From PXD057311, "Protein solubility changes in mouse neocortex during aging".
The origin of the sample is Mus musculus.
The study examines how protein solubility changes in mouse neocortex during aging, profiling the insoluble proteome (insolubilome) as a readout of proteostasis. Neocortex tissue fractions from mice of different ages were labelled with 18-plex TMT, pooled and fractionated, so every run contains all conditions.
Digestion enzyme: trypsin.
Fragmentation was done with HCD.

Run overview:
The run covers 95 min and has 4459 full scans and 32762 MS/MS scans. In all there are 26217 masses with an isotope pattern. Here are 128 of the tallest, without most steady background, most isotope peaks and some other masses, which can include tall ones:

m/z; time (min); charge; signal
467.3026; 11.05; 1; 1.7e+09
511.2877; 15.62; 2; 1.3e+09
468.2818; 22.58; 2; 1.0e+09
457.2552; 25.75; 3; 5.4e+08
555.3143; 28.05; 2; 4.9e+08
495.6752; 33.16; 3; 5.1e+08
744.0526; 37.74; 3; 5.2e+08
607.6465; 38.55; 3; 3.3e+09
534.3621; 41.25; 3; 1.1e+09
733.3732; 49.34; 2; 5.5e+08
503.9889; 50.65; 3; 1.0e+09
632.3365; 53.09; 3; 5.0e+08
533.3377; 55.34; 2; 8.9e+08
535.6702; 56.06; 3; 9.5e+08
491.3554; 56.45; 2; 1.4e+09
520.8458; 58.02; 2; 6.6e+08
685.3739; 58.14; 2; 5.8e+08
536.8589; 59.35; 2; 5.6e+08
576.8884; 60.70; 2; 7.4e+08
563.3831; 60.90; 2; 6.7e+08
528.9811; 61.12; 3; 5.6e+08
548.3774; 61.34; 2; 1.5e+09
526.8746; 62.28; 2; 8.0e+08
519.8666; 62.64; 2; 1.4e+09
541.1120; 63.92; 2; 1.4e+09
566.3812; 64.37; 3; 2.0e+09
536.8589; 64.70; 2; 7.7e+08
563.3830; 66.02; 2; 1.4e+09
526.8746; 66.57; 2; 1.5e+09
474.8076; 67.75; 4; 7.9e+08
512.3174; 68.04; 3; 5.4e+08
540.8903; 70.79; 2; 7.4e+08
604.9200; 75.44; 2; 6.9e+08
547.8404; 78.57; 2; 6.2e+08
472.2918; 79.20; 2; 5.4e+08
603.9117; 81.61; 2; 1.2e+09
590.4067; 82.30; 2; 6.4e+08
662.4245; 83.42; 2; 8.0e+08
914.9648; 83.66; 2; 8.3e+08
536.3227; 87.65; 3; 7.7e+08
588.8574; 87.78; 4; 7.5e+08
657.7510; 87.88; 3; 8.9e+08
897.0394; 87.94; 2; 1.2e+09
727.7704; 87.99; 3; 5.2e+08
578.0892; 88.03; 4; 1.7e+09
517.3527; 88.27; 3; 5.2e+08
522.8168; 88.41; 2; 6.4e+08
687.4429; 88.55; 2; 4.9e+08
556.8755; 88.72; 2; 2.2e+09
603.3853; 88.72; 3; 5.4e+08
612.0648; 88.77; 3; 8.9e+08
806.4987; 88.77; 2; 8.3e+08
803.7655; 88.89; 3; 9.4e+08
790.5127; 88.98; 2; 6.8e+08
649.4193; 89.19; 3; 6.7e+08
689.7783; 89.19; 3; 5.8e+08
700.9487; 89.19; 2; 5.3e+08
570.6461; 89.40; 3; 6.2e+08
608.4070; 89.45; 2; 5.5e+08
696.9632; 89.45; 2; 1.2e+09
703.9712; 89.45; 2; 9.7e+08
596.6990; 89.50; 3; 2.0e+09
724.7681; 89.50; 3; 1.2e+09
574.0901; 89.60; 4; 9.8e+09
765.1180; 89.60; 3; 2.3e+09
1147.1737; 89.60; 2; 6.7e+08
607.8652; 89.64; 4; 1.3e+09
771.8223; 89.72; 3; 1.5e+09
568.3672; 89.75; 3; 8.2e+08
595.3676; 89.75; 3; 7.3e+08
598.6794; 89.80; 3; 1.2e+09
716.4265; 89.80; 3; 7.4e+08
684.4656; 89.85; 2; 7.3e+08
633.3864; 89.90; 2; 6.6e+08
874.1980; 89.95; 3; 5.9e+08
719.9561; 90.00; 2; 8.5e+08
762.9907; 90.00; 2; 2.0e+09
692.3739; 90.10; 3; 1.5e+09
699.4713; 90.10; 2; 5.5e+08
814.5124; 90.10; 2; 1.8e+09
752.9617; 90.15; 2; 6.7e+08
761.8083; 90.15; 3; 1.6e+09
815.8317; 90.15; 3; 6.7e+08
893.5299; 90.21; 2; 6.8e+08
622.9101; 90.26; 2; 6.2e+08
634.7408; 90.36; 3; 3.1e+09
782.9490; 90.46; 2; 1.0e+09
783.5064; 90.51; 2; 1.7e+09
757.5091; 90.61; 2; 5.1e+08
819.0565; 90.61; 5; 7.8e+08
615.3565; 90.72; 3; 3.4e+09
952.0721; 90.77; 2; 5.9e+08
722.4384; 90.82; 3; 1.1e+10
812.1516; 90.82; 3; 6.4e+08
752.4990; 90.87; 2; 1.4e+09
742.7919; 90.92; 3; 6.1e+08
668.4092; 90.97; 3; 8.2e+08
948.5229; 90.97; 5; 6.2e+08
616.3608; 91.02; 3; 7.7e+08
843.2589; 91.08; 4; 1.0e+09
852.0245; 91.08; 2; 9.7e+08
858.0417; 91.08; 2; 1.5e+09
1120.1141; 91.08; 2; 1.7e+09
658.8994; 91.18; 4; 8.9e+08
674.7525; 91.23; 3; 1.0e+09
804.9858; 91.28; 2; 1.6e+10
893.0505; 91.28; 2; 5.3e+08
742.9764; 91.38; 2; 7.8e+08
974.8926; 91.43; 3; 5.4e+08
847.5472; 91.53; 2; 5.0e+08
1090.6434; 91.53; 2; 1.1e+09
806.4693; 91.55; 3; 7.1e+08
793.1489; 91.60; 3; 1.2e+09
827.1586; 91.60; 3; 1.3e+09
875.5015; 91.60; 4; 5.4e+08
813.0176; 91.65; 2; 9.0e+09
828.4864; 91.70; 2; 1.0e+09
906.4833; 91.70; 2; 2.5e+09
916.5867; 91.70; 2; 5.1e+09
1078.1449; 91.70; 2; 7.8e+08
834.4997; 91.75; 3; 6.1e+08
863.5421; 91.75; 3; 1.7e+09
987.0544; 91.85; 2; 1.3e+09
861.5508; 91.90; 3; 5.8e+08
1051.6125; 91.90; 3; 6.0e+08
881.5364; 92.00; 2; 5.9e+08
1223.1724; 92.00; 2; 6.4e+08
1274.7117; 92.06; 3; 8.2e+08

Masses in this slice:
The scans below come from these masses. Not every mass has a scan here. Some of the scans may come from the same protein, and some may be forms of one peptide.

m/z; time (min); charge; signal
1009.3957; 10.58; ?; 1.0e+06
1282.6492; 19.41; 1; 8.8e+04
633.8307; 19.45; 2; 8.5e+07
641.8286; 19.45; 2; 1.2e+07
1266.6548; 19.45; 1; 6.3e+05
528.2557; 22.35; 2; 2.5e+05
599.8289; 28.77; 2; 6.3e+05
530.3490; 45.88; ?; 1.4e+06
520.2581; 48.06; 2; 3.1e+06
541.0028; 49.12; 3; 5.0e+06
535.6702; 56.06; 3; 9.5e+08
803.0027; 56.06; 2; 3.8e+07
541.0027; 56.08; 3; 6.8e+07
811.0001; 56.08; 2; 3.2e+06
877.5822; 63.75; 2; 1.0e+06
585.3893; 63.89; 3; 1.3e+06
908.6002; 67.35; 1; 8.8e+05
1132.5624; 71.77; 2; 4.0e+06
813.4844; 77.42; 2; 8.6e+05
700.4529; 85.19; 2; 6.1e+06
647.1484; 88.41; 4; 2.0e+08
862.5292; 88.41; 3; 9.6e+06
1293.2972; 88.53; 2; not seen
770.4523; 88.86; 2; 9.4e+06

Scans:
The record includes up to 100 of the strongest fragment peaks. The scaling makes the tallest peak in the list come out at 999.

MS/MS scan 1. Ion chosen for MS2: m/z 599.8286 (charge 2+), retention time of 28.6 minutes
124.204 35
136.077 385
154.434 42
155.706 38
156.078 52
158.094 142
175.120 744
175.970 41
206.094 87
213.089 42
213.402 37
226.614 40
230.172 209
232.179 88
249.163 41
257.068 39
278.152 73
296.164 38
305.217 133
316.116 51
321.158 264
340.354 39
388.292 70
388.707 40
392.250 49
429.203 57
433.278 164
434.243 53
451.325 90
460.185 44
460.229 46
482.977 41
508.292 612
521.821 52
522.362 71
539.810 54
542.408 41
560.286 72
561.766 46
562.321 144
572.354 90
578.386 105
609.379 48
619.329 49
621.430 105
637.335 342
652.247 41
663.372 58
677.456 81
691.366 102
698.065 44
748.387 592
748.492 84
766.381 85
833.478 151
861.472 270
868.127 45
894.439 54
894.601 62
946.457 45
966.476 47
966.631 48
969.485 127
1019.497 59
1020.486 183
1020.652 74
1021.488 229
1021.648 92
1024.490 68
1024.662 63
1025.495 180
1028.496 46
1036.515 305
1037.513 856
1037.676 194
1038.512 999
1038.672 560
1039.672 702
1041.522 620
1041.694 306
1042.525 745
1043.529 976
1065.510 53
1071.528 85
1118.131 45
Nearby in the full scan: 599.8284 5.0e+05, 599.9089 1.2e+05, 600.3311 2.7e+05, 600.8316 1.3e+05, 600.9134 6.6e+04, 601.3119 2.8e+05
First choice: [+304.2071]-QEEGLYR
How sure: very strong
Peaks accounted for: 175.120 (y1), 508.292 (y4), 637.335 (y5), 766.381 (y6), 433.278 (b1), 562.321 (b2), 691.366 (b3), 748.387 (b4), 861.472 (b5), 158.094 (y1-17), 321.158 (y2-17), 434.243 (y3-17), 619.329 (y5-18), 663.372 (a3), 833.478 (a5), 316.116 (internal EEG), 429.203 (internal EEGL), 136.077 (imm Y), 305.217 (cleaved tag)

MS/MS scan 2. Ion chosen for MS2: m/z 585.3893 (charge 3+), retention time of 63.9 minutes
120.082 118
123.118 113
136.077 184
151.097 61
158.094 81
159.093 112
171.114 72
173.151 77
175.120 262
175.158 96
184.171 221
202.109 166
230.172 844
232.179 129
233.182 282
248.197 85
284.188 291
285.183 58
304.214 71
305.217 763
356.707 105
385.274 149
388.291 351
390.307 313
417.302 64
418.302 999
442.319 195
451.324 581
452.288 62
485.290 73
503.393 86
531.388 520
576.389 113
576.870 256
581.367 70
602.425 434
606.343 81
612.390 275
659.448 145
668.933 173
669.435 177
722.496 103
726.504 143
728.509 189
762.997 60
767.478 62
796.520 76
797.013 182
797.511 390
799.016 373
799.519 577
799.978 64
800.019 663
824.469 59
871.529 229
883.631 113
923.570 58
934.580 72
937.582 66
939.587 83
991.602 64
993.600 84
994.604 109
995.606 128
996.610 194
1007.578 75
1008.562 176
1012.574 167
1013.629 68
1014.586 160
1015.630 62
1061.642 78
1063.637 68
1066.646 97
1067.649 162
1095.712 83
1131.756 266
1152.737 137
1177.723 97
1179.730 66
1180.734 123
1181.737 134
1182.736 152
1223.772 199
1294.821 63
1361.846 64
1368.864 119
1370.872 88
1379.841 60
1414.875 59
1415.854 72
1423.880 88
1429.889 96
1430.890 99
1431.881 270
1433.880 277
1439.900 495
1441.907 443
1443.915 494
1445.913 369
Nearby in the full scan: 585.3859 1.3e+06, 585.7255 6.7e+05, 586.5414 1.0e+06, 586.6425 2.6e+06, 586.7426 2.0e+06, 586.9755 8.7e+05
First choice: [+304.2071]-LIAGPDK[+304.2071]K[+304.2071]
How sure: very strong
Peaks accounted for: 451.324 (y1), 883.631 (y2), 442.319 (y2^2+), 1095.712 (y4), 1152.737 (y5), 576.870 (y5^2+), 1223.772 (y6), 612.390 (y6^2+), 668.933 (y7^2+), 418.302 (b1), 531.388 (b2), 602.425 (b3), 659.448 (b4), 871.529 (b6), 390.307 (a1), 503.393 (a2), 305.217 (cleaved tag), 669.435 (y7^2+ 13C)

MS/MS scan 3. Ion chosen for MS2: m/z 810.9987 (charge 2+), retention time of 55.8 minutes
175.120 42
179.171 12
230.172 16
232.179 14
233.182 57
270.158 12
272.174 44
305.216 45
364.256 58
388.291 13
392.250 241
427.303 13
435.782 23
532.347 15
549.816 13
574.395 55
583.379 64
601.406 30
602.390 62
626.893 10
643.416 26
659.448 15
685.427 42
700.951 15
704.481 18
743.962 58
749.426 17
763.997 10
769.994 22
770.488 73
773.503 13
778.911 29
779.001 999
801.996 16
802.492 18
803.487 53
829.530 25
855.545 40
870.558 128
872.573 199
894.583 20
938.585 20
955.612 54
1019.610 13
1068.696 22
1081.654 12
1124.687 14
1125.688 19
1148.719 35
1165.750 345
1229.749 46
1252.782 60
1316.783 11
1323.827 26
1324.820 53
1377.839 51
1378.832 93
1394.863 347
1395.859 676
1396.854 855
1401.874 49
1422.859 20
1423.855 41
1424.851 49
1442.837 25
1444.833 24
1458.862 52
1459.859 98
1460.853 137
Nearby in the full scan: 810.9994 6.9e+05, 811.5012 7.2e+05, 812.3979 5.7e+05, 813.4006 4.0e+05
First choice: [+304.2071]-SPLM[+15.9949]PAK[+304.2071]PR
How sure: strong
Peaks accounted for: 175.120 (y1), 272.174 (y2), 704.481 (y3), 872.573 (y5), 1019.610 (y6), 1229.749 (y8), 392.250 (b1), 602.390 (b3), 749.426 (b4), 855.545 (y5-17), 955.612 (y6-64), 1068.696 (y7-64), 1165.750 (y8-64), 685.427 (b4-64), 364.256 (a1), 574.395 (a3), 779.001 (prec-64^2+), 801.996 (prec-18^2+), 802.492 (prec-17^2+), 305.216 (cleaved tag)

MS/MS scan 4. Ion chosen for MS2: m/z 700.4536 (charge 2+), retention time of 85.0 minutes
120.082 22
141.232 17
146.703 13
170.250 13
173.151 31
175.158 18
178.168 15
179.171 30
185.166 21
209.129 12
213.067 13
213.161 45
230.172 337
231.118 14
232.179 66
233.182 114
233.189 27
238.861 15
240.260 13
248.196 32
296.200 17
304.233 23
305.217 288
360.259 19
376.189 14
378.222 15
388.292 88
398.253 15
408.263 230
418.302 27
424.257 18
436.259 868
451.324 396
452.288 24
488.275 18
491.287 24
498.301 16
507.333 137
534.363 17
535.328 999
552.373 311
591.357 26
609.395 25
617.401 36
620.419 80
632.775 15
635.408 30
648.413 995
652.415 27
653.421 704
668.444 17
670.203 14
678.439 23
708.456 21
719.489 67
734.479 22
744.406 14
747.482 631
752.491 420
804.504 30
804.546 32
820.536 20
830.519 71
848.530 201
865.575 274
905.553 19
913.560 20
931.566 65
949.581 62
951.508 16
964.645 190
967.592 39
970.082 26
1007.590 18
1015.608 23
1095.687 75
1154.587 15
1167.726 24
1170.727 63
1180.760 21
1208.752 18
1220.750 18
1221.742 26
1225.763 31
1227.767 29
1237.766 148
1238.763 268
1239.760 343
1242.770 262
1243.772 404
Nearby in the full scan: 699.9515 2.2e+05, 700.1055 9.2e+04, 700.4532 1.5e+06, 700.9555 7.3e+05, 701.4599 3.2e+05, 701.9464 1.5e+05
First choice: [+304.2071]-MVIVTTK[+304.2071]
How sure: very strong
Peaks accounted for: 451.324 (y1), 552.373 (y2), 653.421 (y3), 752.491 (y4), 865.575 (y5), 964.645 (y6), 436.259 (b1), 535.328 (b2), 648.413 (b3), 747.482 (b4), 848.530 (b5), 949.581 (b6), 534.363 (y2-18), 635.408 (y3-18), 734.479 (y4-18), 830.519 (b5-18), 931.566 (b6-18), 408.263 (a1), 507.333 (a2), 620.419 (a3), 719.489 (a4), 820.536 (a5), 185.166 (internal VI-28), 213.161 (internal VI), 305.217 (cleaved tag)

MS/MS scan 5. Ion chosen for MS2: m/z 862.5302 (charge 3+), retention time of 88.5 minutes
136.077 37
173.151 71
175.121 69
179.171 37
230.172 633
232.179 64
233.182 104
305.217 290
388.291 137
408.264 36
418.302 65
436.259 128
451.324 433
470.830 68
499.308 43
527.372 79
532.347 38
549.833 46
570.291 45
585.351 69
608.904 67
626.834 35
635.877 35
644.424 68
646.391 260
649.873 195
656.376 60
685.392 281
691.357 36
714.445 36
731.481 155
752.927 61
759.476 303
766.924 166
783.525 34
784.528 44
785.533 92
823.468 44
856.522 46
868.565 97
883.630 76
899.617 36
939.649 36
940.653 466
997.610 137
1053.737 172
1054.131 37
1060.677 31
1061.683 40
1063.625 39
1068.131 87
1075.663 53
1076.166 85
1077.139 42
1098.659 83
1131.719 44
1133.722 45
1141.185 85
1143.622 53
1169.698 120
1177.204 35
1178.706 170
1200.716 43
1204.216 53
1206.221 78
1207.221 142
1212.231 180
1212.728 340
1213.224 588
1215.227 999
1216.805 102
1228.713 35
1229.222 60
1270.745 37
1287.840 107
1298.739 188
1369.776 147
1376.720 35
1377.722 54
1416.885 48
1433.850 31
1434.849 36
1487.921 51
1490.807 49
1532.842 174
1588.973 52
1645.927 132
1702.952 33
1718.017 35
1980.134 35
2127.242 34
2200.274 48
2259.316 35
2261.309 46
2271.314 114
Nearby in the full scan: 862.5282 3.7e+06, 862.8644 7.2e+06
First choice: [+304.2071]-MK[+304.2071]ETAEAYLGK[+304.2071]K[+304.2071]
How sure: very strong
Peaks accounted for: 451.324 (y1), 883.630 (y2), 940.653 (y3), 470.830 (y3^2+), 1053.737 (y4), 527.372 (y4^2+), 1216.805 (y5), 608.904 (y5^2+), 1287.840 (y6), 644.424 (y6^2+), 1416.885 (y7), 1487.921 (y8), 1588.973 (y9), 1718.017 (y10), 1075.663 (y11^2+), 436.259 (b1), 868.565 (b2), 997.610 (b3), 499.308 (b3^2+), 1098.659 (b4), 549.833 (b4^2+), 1169.698 (b5), 585.351 (b5^2+), 1298.739 (b6), 649.873 (b6^2+), 1369.776 (b7), 685.392 (b7^2+), 1532.842 (b8), 766.924 (b8^2+), 1645.927 (b9), 823.468 (b9^2+), 1702.952 (b10), 1068.131 (b11^2+), 408.264 (a1), 1270.745 (a6), 856.522 (prec-18^3+), 136.077 (imm Y), 305.217 (cleaved tag), 1076.166 (y11^2+ 13C)

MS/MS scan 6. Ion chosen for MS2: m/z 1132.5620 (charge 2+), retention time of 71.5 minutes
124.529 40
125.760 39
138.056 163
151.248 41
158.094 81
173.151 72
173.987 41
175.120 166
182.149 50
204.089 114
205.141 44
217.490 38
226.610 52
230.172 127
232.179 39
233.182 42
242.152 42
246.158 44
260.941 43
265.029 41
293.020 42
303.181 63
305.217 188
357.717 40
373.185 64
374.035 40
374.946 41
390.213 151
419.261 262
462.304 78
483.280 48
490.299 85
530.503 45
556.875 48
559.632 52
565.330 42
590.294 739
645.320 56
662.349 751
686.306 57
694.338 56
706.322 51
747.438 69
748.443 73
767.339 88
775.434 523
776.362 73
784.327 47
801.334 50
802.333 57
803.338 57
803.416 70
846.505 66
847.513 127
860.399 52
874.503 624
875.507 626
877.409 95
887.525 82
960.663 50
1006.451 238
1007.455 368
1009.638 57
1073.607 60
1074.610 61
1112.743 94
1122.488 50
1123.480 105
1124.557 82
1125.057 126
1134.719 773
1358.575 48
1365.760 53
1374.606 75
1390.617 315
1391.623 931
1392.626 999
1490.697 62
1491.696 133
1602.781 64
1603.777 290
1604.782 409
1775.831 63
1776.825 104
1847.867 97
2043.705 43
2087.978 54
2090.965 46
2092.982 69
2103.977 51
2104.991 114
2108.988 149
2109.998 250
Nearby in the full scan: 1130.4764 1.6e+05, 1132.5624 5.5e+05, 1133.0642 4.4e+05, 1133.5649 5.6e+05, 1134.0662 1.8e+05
First choice: [+304.2071]-NAGDLVPATDETADAESGAR
How sure: very strong
Peaks accounted for: 175.120 (y1), 246.158 (y2), 303.181 (y3), 390.213 (y4), 590.294 (y6), 776.362 (y8), 877.409 (y9), 1006.451 (y10), 1390.617 (y14), 1602.781 (y16), 419.261 (b1), 490.299 (b2), 662.349 (b4), 775.434 (b5), 874.503 (b6), 158.094 (y1-17), 373.185 (y4-17), 645.320 (b4-17), 462.304 (a2), 747.438 (a5), 846.505 (a6), 305.217 (cleaved tag), 875.507 (b6 13C)

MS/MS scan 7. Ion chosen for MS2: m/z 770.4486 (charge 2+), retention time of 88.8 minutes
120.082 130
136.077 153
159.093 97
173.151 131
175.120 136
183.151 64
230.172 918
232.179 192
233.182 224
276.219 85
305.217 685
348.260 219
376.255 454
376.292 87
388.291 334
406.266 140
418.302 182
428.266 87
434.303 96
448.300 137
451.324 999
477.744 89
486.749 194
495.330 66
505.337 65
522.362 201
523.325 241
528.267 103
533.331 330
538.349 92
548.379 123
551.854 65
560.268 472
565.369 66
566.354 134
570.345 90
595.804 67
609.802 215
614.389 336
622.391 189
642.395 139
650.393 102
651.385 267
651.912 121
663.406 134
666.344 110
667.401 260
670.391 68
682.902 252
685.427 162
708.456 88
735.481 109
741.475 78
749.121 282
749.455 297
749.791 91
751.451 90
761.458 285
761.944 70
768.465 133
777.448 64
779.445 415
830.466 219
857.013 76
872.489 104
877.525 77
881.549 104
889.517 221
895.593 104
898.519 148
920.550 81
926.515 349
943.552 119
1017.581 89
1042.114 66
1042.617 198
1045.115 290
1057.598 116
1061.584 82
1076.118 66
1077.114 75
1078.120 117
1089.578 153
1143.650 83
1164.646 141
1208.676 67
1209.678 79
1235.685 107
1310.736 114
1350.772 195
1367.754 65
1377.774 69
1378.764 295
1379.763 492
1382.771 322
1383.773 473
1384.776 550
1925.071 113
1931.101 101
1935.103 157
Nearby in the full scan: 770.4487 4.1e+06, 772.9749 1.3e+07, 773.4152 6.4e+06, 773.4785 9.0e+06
First choice: [+304.2071]-AFQQFYK[+304.2071]
How sure: very strong
Peaks accounted for: 451.324 (y1), 614.389 (y2), 761.458 (y3), 889.517 (y4), 1017.581 (y5), 1164.646 (y6), 376.255 (b1), 523.325 (b2), 651.385 (b3), 779.445 (b4), 926.515 (b5), 1089.578 (b6), 872.489 (y4-17), 348.260 (a1), 495.330 (a2), 751.451 (a4), 898.519 (a5), 1061.584 (a6), 761.944 (prec-17^2+), 120.082 (imm F), 136.077 (imm Y), 305.217 (cleaved tag)

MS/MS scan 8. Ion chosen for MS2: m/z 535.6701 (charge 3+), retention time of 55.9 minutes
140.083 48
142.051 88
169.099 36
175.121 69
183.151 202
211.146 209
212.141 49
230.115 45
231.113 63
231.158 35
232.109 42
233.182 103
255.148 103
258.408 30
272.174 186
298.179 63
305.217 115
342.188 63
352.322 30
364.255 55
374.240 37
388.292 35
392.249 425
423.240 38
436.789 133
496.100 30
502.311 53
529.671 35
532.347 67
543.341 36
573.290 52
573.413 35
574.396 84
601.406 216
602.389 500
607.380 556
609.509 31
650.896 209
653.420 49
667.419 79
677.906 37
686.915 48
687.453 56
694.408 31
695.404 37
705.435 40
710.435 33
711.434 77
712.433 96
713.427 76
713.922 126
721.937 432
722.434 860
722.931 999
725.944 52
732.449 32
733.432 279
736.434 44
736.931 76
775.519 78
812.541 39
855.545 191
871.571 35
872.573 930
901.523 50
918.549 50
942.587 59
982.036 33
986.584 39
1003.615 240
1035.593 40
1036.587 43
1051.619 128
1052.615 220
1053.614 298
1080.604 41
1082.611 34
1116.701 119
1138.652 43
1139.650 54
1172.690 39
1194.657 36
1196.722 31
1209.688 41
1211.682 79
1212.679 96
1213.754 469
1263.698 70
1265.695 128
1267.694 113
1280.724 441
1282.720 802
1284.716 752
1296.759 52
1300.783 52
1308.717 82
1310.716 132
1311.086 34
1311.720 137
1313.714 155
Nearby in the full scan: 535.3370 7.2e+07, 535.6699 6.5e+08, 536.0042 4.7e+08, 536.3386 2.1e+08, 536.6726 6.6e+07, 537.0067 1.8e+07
Relative to scan 3, this peptide measures about 15.99 Da lighter. Shared peaks include that scan's b1, b3, y1, y2 and y5. Moved by the same mass: that scan's b4 to 733.432, y6 to 1003.615, y8 to 1213.754.
First choice: [+304.2071]-SPLMPAK[+304.2071]PR
How sure: very strong
Peaks accounted for: 175.121 (y1), 272.174 (y2), 775.519 (y4), 872.573 (y5), 436.789 (y5^2+), 1003.615 (y6), 502.311 (y6^2+), 1116.701 (y7), 1213.754 (y8), 607.380 (y8^2+), 392.249 (b1), 602.389 (b3), 733.432 (b4), 901.523 (b6), 667.419 (b7^2+), 255.148 (y2-17), 687.453 (y3-17), 855.545 (y5-17), 986.584 (y6-17), 1196.722 (y8-17), 364.255 (a1), 574.396 (a3), 705.435 (a4), 529.671 (prec-18^3+), 342.188 (internal PLM), 601.406 (internal PAK[+304.2071]), 732.449 (internal MPAK[+304.2071]), 942.587 (internal PLMPAK[+304.2071]), 305.217 (cleaved tag)

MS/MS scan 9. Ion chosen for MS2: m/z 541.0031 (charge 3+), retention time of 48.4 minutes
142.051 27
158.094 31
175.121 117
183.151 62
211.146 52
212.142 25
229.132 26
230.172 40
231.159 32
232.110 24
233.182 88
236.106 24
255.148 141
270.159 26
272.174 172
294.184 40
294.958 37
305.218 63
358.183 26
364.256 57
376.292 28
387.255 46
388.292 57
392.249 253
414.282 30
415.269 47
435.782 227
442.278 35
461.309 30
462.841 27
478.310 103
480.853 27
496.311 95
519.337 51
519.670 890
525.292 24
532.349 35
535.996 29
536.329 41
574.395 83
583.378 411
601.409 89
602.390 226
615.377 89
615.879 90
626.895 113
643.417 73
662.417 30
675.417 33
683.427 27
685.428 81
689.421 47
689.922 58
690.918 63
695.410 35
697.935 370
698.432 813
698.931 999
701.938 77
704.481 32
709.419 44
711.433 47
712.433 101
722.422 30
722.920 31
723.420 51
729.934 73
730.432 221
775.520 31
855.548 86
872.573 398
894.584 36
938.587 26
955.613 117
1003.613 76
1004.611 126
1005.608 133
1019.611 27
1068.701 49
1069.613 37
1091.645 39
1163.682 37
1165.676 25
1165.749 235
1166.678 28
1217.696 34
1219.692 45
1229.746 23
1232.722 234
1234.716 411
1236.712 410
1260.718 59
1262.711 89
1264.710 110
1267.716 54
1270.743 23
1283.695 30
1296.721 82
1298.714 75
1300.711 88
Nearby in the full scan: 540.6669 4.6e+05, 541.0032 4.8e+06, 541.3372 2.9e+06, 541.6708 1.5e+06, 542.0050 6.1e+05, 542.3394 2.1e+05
Same neutral mass as scan 3, at another charge, but 7 min earlier. The peaks in common include scan 3's b1, b3, y1, y2, y3, y5, y6 and y8.
First choice: [+304.2071]-SPLM[+15.9949]PAK[+304.2071]PR
How sure: very strong
Peaks accounted for: 175.121 (y1), 272.174 (y2), 704.481 (y3), 775.520 (y4), 872.573 (y5), 1019.611 (y6), 1229.746 (y8), 615.377 (y8^2+), 392.249 (b1), 602.390 (b3), 675.417 (b7^2+), 158.094 (y1-17), 255.148 (y2-17), 855.548 (y5-17), 955.613 (y6-64), 1068.701 (y7-64), 1165.749 (y8-64), 583.378 (y8-64^2+), 685.428 (b4-64), 364.256 (a1), 461.309 (a2), 574.395 (a3), 519.670 (prec-64^3+), 305.218 (cleaved tag), 615.879 (y8^2+ 13C)

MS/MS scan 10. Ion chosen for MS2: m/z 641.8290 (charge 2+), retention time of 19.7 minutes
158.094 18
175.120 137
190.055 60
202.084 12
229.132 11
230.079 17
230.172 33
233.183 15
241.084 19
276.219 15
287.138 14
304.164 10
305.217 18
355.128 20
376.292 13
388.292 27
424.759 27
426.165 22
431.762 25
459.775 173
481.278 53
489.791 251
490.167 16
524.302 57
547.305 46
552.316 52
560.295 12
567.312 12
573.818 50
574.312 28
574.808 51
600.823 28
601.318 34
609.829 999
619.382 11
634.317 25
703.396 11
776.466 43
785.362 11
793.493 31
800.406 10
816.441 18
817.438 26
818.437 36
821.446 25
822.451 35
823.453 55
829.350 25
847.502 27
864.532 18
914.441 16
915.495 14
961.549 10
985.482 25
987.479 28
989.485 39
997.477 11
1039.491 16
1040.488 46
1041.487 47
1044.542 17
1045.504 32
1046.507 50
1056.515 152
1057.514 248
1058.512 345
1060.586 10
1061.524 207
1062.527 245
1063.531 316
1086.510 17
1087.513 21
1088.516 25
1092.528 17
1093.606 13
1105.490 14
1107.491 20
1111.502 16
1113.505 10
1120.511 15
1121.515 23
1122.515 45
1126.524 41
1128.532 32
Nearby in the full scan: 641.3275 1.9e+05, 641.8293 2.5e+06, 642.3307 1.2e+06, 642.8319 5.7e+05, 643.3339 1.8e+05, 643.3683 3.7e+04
First choice: [+42.0106]-M[+15.9949]DNAGK[+304.2071]ER
How sure: very strong
Peaks accounted for: 175.120 (y1), 304.164 (y2), 793.493 (y4), 864.532 (y5), 489.791 (y6^2+), 1093.606 (y7), 547.305 (y7^2+), 190.055 (b1), 490.167 (b4), 158.094 (y1-17), 287.138 (y2-17), 776.466 (y4-17), 847.502 (y5-17), 961.549 (y6-17), 481.278 (y6-17^2+), 241.084 (b2-64), 355.128 (b3-64), 426.165 (b4-64), 915.495 (b6-64), 1044.542 (b7-64), 609.829 (prec-64^2+), 305.217 (cleaved tag)

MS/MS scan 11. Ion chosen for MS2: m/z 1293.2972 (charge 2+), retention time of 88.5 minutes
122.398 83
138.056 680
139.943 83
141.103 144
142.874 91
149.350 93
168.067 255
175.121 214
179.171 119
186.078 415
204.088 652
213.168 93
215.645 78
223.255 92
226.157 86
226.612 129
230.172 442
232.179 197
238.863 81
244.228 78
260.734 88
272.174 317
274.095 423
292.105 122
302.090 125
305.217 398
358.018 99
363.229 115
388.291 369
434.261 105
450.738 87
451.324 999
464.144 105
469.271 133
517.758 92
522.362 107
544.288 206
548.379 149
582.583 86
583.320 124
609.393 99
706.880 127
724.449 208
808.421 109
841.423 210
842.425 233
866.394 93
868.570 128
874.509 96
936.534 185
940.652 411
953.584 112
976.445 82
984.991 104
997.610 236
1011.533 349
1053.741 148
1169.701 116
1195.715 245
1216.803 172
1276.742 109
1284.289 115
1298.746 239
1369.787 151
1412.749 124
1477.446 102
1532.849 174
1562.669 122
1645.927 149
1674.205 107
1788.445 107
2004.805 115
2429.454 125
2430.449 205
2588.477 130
The same neutral mass as scan 5, in a different charge state and at about the same time. Shared peaks include scan 5's b6, b7, b8, b9, y1, y3, y4 and y5.
First choice: [+304.2071]-MK[+304.2071]ETAEAYLGK[+304.2071]K[+304.2071]
How sure: strong
Peaks accounted for: 451.324 (y1), 940.652 (y3), 1053.741 (y4), 1216.803 (y5), 868.570 (b2), 997.610 (b3), 1169.701 (b5), 1298.746 (b6), 1369.787 (b7), 1532.849 (b8), 1645.927 (b9), 1284.289 (prec-18^2+), 305.217 (cleaved tag)

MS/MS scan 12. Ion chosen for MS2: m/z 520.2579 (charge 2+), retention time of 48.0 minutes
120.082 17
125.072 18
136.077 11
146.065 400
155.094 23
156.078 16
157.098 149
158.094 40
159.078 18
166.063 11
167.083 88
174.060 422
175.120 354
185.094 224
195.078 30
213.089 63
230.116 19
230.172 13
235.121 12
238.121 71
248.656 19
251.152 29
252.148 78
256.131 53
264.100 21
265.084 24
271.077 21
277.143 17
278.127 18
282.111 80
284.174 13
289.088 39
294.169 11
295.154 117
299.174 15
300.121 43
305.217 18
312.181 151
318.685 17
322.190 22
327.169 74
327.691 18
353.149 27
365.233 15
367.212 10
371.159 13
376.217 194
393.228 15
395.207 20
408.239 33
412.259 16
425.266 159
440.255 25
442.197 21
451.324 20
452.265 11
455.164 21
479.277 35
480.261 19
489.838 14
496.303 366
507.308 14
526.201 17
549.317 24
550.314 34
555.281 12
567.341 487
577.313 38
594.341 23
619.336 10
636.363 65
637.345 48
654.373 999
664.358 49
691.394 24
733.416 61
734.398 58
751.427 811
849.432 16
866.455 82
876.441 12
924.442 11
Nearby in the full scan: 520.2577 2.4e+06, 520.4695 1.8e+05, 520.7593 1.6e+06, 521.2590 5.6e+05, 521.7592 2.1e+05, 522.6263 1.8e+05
First choice: [+42.0106]-MDPSAALHR
How sure: very strong
Peaks accounted for: 175.120 (y1), 312.181 (y2), 425.266 (y3), 496.303 (y4), 248.656 (y4^2+), 567.341 (y5), 284.174 (y5^2+), 654.373 (y6), 327.691 (y6^2+), 751.427 (y7), 376.217 (y7^2+), 866.455 (y8), 174.060 (b1), 289.088 (b2), 158.094 (y1-17), 294.169 (y2-18), 295.154 (y2-17), 408.239 (y3-17), 479.277 (y4-17), 550.314 (y5-17), 636.363 (y6-18), 637.345 (y6-17), 318.685 (y6-18^2+), 733.416 (y7-18), 734.398 (y7-17), 367.212 (y7-18^2+), 849.432 (y8-17), 271.077 (b2-18), 455.164 (b4-18), 526.201 (b5-18), 146.065 (a1), 157.098 (internal PS-28), 159.078 (internal SA), 167.083 (internal PS-18), 185.094 (internal PS), 213.089 (internal DP), 230.116 (internal SAA), 238.121 (internal PSA-18), 251.152 (internal LH), 256.131 (internal PSA), 282.111 (internal DPS-18), 300.121 (internal DPS), 322.190 (internal ALH), 327.169 (internal PSAA), 371.159 (internal DPSA), 393.228 (internal AALH), 440.255 (internal PSAAL), 577.313 (internal PSAALH)

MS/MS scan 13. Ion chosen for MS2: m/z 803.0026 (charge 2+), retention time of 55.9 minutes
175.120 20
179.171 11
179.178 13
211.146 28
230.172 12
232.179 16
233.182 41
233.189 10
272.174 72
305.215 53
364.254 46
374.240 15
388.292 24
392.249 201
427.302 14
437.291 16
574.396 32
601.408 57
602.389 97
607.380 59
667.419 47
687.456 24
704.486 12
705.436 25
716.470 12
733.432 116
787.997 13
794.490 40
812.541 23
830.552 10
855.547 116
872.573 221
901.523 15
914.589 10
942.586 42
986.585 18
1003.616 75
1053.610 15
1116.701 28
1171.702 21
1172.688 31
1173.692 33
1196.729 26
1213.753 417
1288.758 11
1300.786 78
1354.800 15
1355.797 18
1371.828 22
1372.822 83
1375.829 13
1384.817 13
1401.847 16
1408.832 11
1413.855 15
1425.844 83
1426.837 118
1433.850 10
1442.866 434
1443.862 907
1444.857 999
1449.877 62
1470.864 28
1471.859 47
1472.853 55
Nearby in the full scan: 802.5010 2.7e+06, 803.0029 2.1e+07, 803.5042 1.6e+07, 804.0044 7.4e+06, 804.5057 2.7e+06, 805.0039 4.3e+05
Same neutral mass as scan 8, at another charge and at about the same time. Recurring here: that scan's b7^2+, y1, y2, y5, y6, y7, y8 and y8^2+.
First choice: [+304.2071]-SPLMPAK[+304.2071]PR
How sure: very strong
Peaks accounted for: 175.120 (y1), 272.174 (y2), 704.486 (y3), 872.573 (y5), 1003.616 (y6), 1116.701 (y7), 1213.753 (y8), 607.380 (y8^2+), 392.249 (b1), 602.389 (b3), 733.432 (b4), 901.523 (b6), 667.419 (b7^2+), 687.456 (y3-17), 855.547 (y5-17), 986.585 (y6-17), 1196.729 (y8-17), 1413.855 (b8-17), 364.254 (a1), 574.396 (a3), 705.436 (a4), 794.490 (prec-17^2+), 601.408 (internal PAK[+304.2071]), 942.586 (internal PLMPAK[+304.2071]), 305.215 (cleaved tag)

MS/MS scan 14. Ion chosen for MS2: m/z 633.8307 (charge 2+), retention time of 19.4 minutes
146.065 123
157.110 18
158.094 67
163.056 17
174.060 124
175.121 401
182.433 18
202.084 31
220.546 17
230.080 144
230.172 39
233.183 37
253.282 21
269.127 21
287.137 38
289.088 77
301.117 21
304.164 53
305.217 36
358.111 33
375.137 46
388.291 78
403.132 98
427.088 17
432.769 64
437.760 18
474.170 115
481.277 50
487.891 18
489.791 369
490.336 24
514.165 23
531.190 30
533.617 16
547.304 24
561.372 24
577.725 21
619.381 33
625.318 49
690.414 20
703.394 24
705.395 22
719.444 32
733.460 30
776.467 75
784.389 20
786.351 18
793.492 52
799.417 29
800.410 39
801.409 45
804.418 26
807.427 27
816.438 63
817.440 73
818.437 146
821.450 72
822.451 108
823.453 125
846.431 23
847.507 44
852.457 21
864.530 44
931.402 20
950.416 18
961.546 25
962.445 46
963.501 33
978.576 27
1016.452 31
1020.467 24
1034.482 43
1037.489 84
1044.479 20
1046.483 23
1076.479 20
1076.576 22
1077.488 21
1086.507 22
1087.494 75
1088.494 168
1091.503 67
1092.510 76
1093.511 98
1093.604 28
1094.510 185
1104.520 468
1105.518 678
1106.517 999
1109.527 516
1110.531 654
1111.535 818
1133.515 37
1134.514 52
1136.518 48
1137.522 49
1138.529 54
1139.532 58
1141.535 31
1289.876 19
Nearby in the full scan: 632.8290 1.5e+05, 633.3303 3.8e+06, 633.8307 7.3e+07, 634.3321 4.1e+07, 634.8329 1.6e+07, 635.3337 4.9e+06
Against scan 10, this peptide measures about 16.00 Da lighter. Recurring here: that scan's y1, y2, y4, y5, y6^2+, y7 and y7^2+. Moved by the same mass: that scan's b1 to 174.060, b4 to 474.170.
First choice: [+42.0106]-MDNAGK[+304.2071]ER
How sure: very strong
Peaks accounted for: 175.121 (y1), 304.164 (y2), 793.492 (y4), 864.530 (y5), 432.769 (y5^2+), 978.576 (y6), 489.791 (y6^2+), 1093.604 (y7), 547.304 (y7^2+), 174.060 (b1), 289.088 (b2), 403.132 (b3), 474.170 (b4), 531.190 (b5), 963.501 (b6), 157.110 (y1-18), 158.094 (y1-17), 287.137 (y2-17), 719.444 (y3-17), 776.467 (y4-17), 847.507 (y5-17), 961.546 (y6-17), 481.277 (y6-17^2+), 1076.576 (y7-17), 514.165 (b5-17), 146.065 (a1), 375.137 (a3), 625.318 (prec-17^2+), 301.117 (internal DNA), 561.372 (internal AGK[+304.2071]), 619.381 (internal GK[+304.2071]E), 690.414 (internal AGK[+304.2071]E), 305.217 (cleaved tag)

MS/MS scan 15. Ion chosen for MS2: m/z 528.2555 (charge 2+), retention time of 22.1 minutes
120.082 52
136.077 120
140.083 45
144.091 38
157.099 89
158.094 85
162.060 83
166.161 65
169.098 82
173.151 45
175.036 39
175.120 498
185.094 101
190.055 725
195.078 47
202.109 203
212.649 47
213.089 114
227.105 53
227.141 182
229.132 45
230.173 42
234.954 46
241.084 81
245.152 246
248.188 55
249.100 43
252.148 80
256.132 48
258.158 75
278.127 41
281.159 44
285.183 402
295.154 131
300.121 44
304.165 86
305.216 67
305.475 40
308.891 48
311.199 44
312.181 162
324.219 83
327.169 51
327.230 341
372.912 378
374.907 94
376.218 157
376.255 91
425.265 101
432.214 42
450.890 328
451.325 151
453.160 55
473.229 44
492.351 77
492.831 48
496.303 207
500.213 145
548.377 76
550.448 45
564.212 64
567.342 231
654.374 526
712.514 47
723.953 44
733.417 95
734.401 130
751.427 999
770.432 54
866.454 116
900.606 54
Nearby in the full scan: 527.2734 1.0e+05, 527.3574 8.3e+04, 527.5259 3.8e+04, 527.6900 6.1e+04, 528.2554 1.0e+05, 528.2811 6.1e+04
Compared with scan 12, this peptide measures about 16.00 Da heavier. Recurring here: that scan's y2, y3, y4, y5, y6, y7, y7^2+ and y8. Shifted by that mass: that scan's b1 to 190.055.
First choice: [+42.0106]-M[+15.9949]DPSAALHR
How sure: very strong
Peaks accounted for: 175.120 (y1), 312.181 (y2), 425.265 (y3), 496.303 (y4), 567.342 (y5), 654.374 (y6), 751.427 (y7), 376.218 (y7^2+), 866.454 (y8), 190.055 (b1), 158.094 (y1-17), 295.154 (y2-17), 733.417 (y7-18), 734.401 (y7-17), 241.084 (b2-64), 162.060 (a1), 157.099 (internal PS-28), 185.094 (internal PS), 213.089 (internal DP), 256.132 (internal PSA), 300.121 (internal DPS), 327.169 (internal PSAA)

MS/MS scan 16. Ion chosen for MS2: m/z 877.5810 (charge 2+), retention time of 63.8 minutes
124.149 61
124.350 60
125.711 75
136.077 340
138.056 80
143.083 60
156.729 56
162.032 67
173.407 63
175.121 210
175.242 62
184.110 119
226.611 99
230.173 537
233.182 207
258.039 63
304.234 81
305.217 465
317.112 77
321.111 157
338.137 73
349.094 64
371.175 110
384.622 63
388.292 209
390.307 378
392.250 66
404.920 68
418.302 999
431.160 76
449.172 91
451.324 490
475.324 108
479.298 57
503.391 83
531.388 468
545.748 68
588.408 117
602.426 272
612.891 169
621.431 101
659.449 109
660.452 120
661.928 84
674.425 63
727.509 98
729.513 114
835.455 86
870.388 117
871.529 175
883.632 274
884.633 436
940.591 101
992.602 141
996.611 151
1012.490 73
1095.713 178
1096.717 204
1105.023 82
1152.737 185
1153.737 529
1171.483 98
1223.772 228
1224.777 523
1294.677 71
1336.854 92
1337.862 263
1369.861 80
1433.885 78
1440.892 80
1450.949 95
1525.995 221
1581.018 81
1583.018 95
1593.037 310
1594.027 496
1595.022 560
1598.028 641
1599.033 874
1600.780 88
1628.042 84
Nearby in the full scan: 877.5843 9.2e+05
The same neutral mass as scan 2, at another charge and at about the same time. Shared peaks include that scan's b3, b4, b6, y1, y2, y4, y5 and y6.
First choice: [+304.2071]-LIAGPDK[+304.2071]K[+304.2071]
How sure: very strong
Peaks accounted for: 451.324 (y1), 883.632 (y2), 1095.713 (y4), 1152.737 (y5), 1223.772 (y6), 1336.854 (y7), 418.302 (b1), 531.388 (b2), 602.426 (b3), 659.449 (b4), 871.529 (b6), 390.307 (a1), 503.391 (a2), 305.217 (cleaved tag), 1096.717 (y4 13C)

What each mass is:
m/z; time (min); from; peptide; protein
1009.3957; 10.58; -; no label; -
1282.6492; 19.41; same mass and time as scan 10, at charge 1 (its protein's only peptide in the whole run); [+42.0106]-M[+15.9949]DNAGK[+304.2071]ER; Napb (rests on one peptide)
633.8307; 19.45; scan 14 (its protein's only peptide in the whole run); [+42.0106]-MDNAGK[+304.2071]ER; Napb (rests on one peptide)
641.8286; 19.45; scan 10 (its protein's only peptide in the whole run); [+42.0106]-M[+15.9949]DNAGK[+304.2071]ER; Napb (rests on one peptide)
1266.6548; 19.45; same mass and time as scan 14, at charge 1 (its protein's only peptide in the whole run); [+42.0106]-MDNAGK[+304.2071]ER; Napb (rests on one peptide)
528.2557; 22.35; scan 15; [+42.0106]-M[+15.9949]DPSAALHR; Rab12
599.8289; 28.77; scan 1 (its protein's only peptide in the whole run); [+304.2071]-QEEGLYR; Cspp1 (rests on one peptide)
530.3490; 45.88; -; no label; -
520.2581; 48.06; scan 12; [+42.0106]-MDPSAALHR; Rab12
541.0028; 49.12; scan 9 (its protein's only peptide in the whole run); [+304.2071]-SPLM[+15.9949]PAK[+304.2071]PR; Mobp (rests on one peptide)
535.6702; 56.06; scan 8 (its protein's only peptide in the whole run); [+304.2071]-SPLMPAK[+304.2071]PR; Mobp (rests on one peptide)
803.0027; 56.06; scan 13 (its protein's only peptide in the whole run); [+304.2071]-SPLMPAK[+304.2071]PR; Mobp (rests on one peptide)
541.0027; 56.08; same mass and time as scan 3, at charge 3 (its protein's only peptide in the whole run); [+304.2071]-SPLM[+15.9949]PAK[+304.2071]PR; Mobp (rests on one peptide)
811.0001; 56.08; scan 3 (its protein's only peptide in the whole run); [+304.2071]-SPLM[+15.9949]PAK[+304.2071]PR; Mobp (rests on one peptide)
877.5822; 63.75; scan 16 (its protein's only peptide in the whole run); [+304.2071]-LIAGPDK[+304.2071]K[+304.2071]; Naprt (rests on one peptide)
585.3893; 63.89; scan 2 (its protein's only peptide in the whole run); [+304.2071]-LIAGPDK[+304.2071]K[+304.2071]; Naprt (rests on one peptide)
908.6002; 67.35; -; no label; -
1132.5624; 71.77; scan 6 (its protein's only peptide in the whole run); [+304.2071]-NAGDLVPATDETADAESGAR; Cdkn2aip (rests on one peptide)
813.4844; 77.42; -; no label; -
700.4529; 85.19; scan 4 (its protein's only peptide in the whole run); [+304.2071]-MVIVTTK[+304.2071]; Cxcl14 (rests on one peptide)
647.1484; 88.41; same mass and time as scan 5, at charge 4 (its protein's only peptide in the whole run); [+304.2071]-MK[+304.2071]ETAEAYLGK[+304.2071]K[+304.2071]; Hspa5 (rests on one peptide)
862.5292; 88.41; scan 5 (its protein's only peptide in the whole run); [+304.2071]-MK[+304.2071]ETAEAYLGK[+304.2071]K[+304.2071]; Hspa5 (rests on one peptide)
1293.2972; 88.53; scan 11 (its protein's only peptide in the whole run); [+304.2071]-MK[+304.2071]ETAEAYLGK[+304.2071]K[+304.2071]; Hspa5 (rests on one peptide)
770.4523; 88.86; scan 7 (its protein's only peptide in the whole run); [+304.2071]-AFQQFYK[+304.2071]; Mapk8ip1 (rests on one peptide)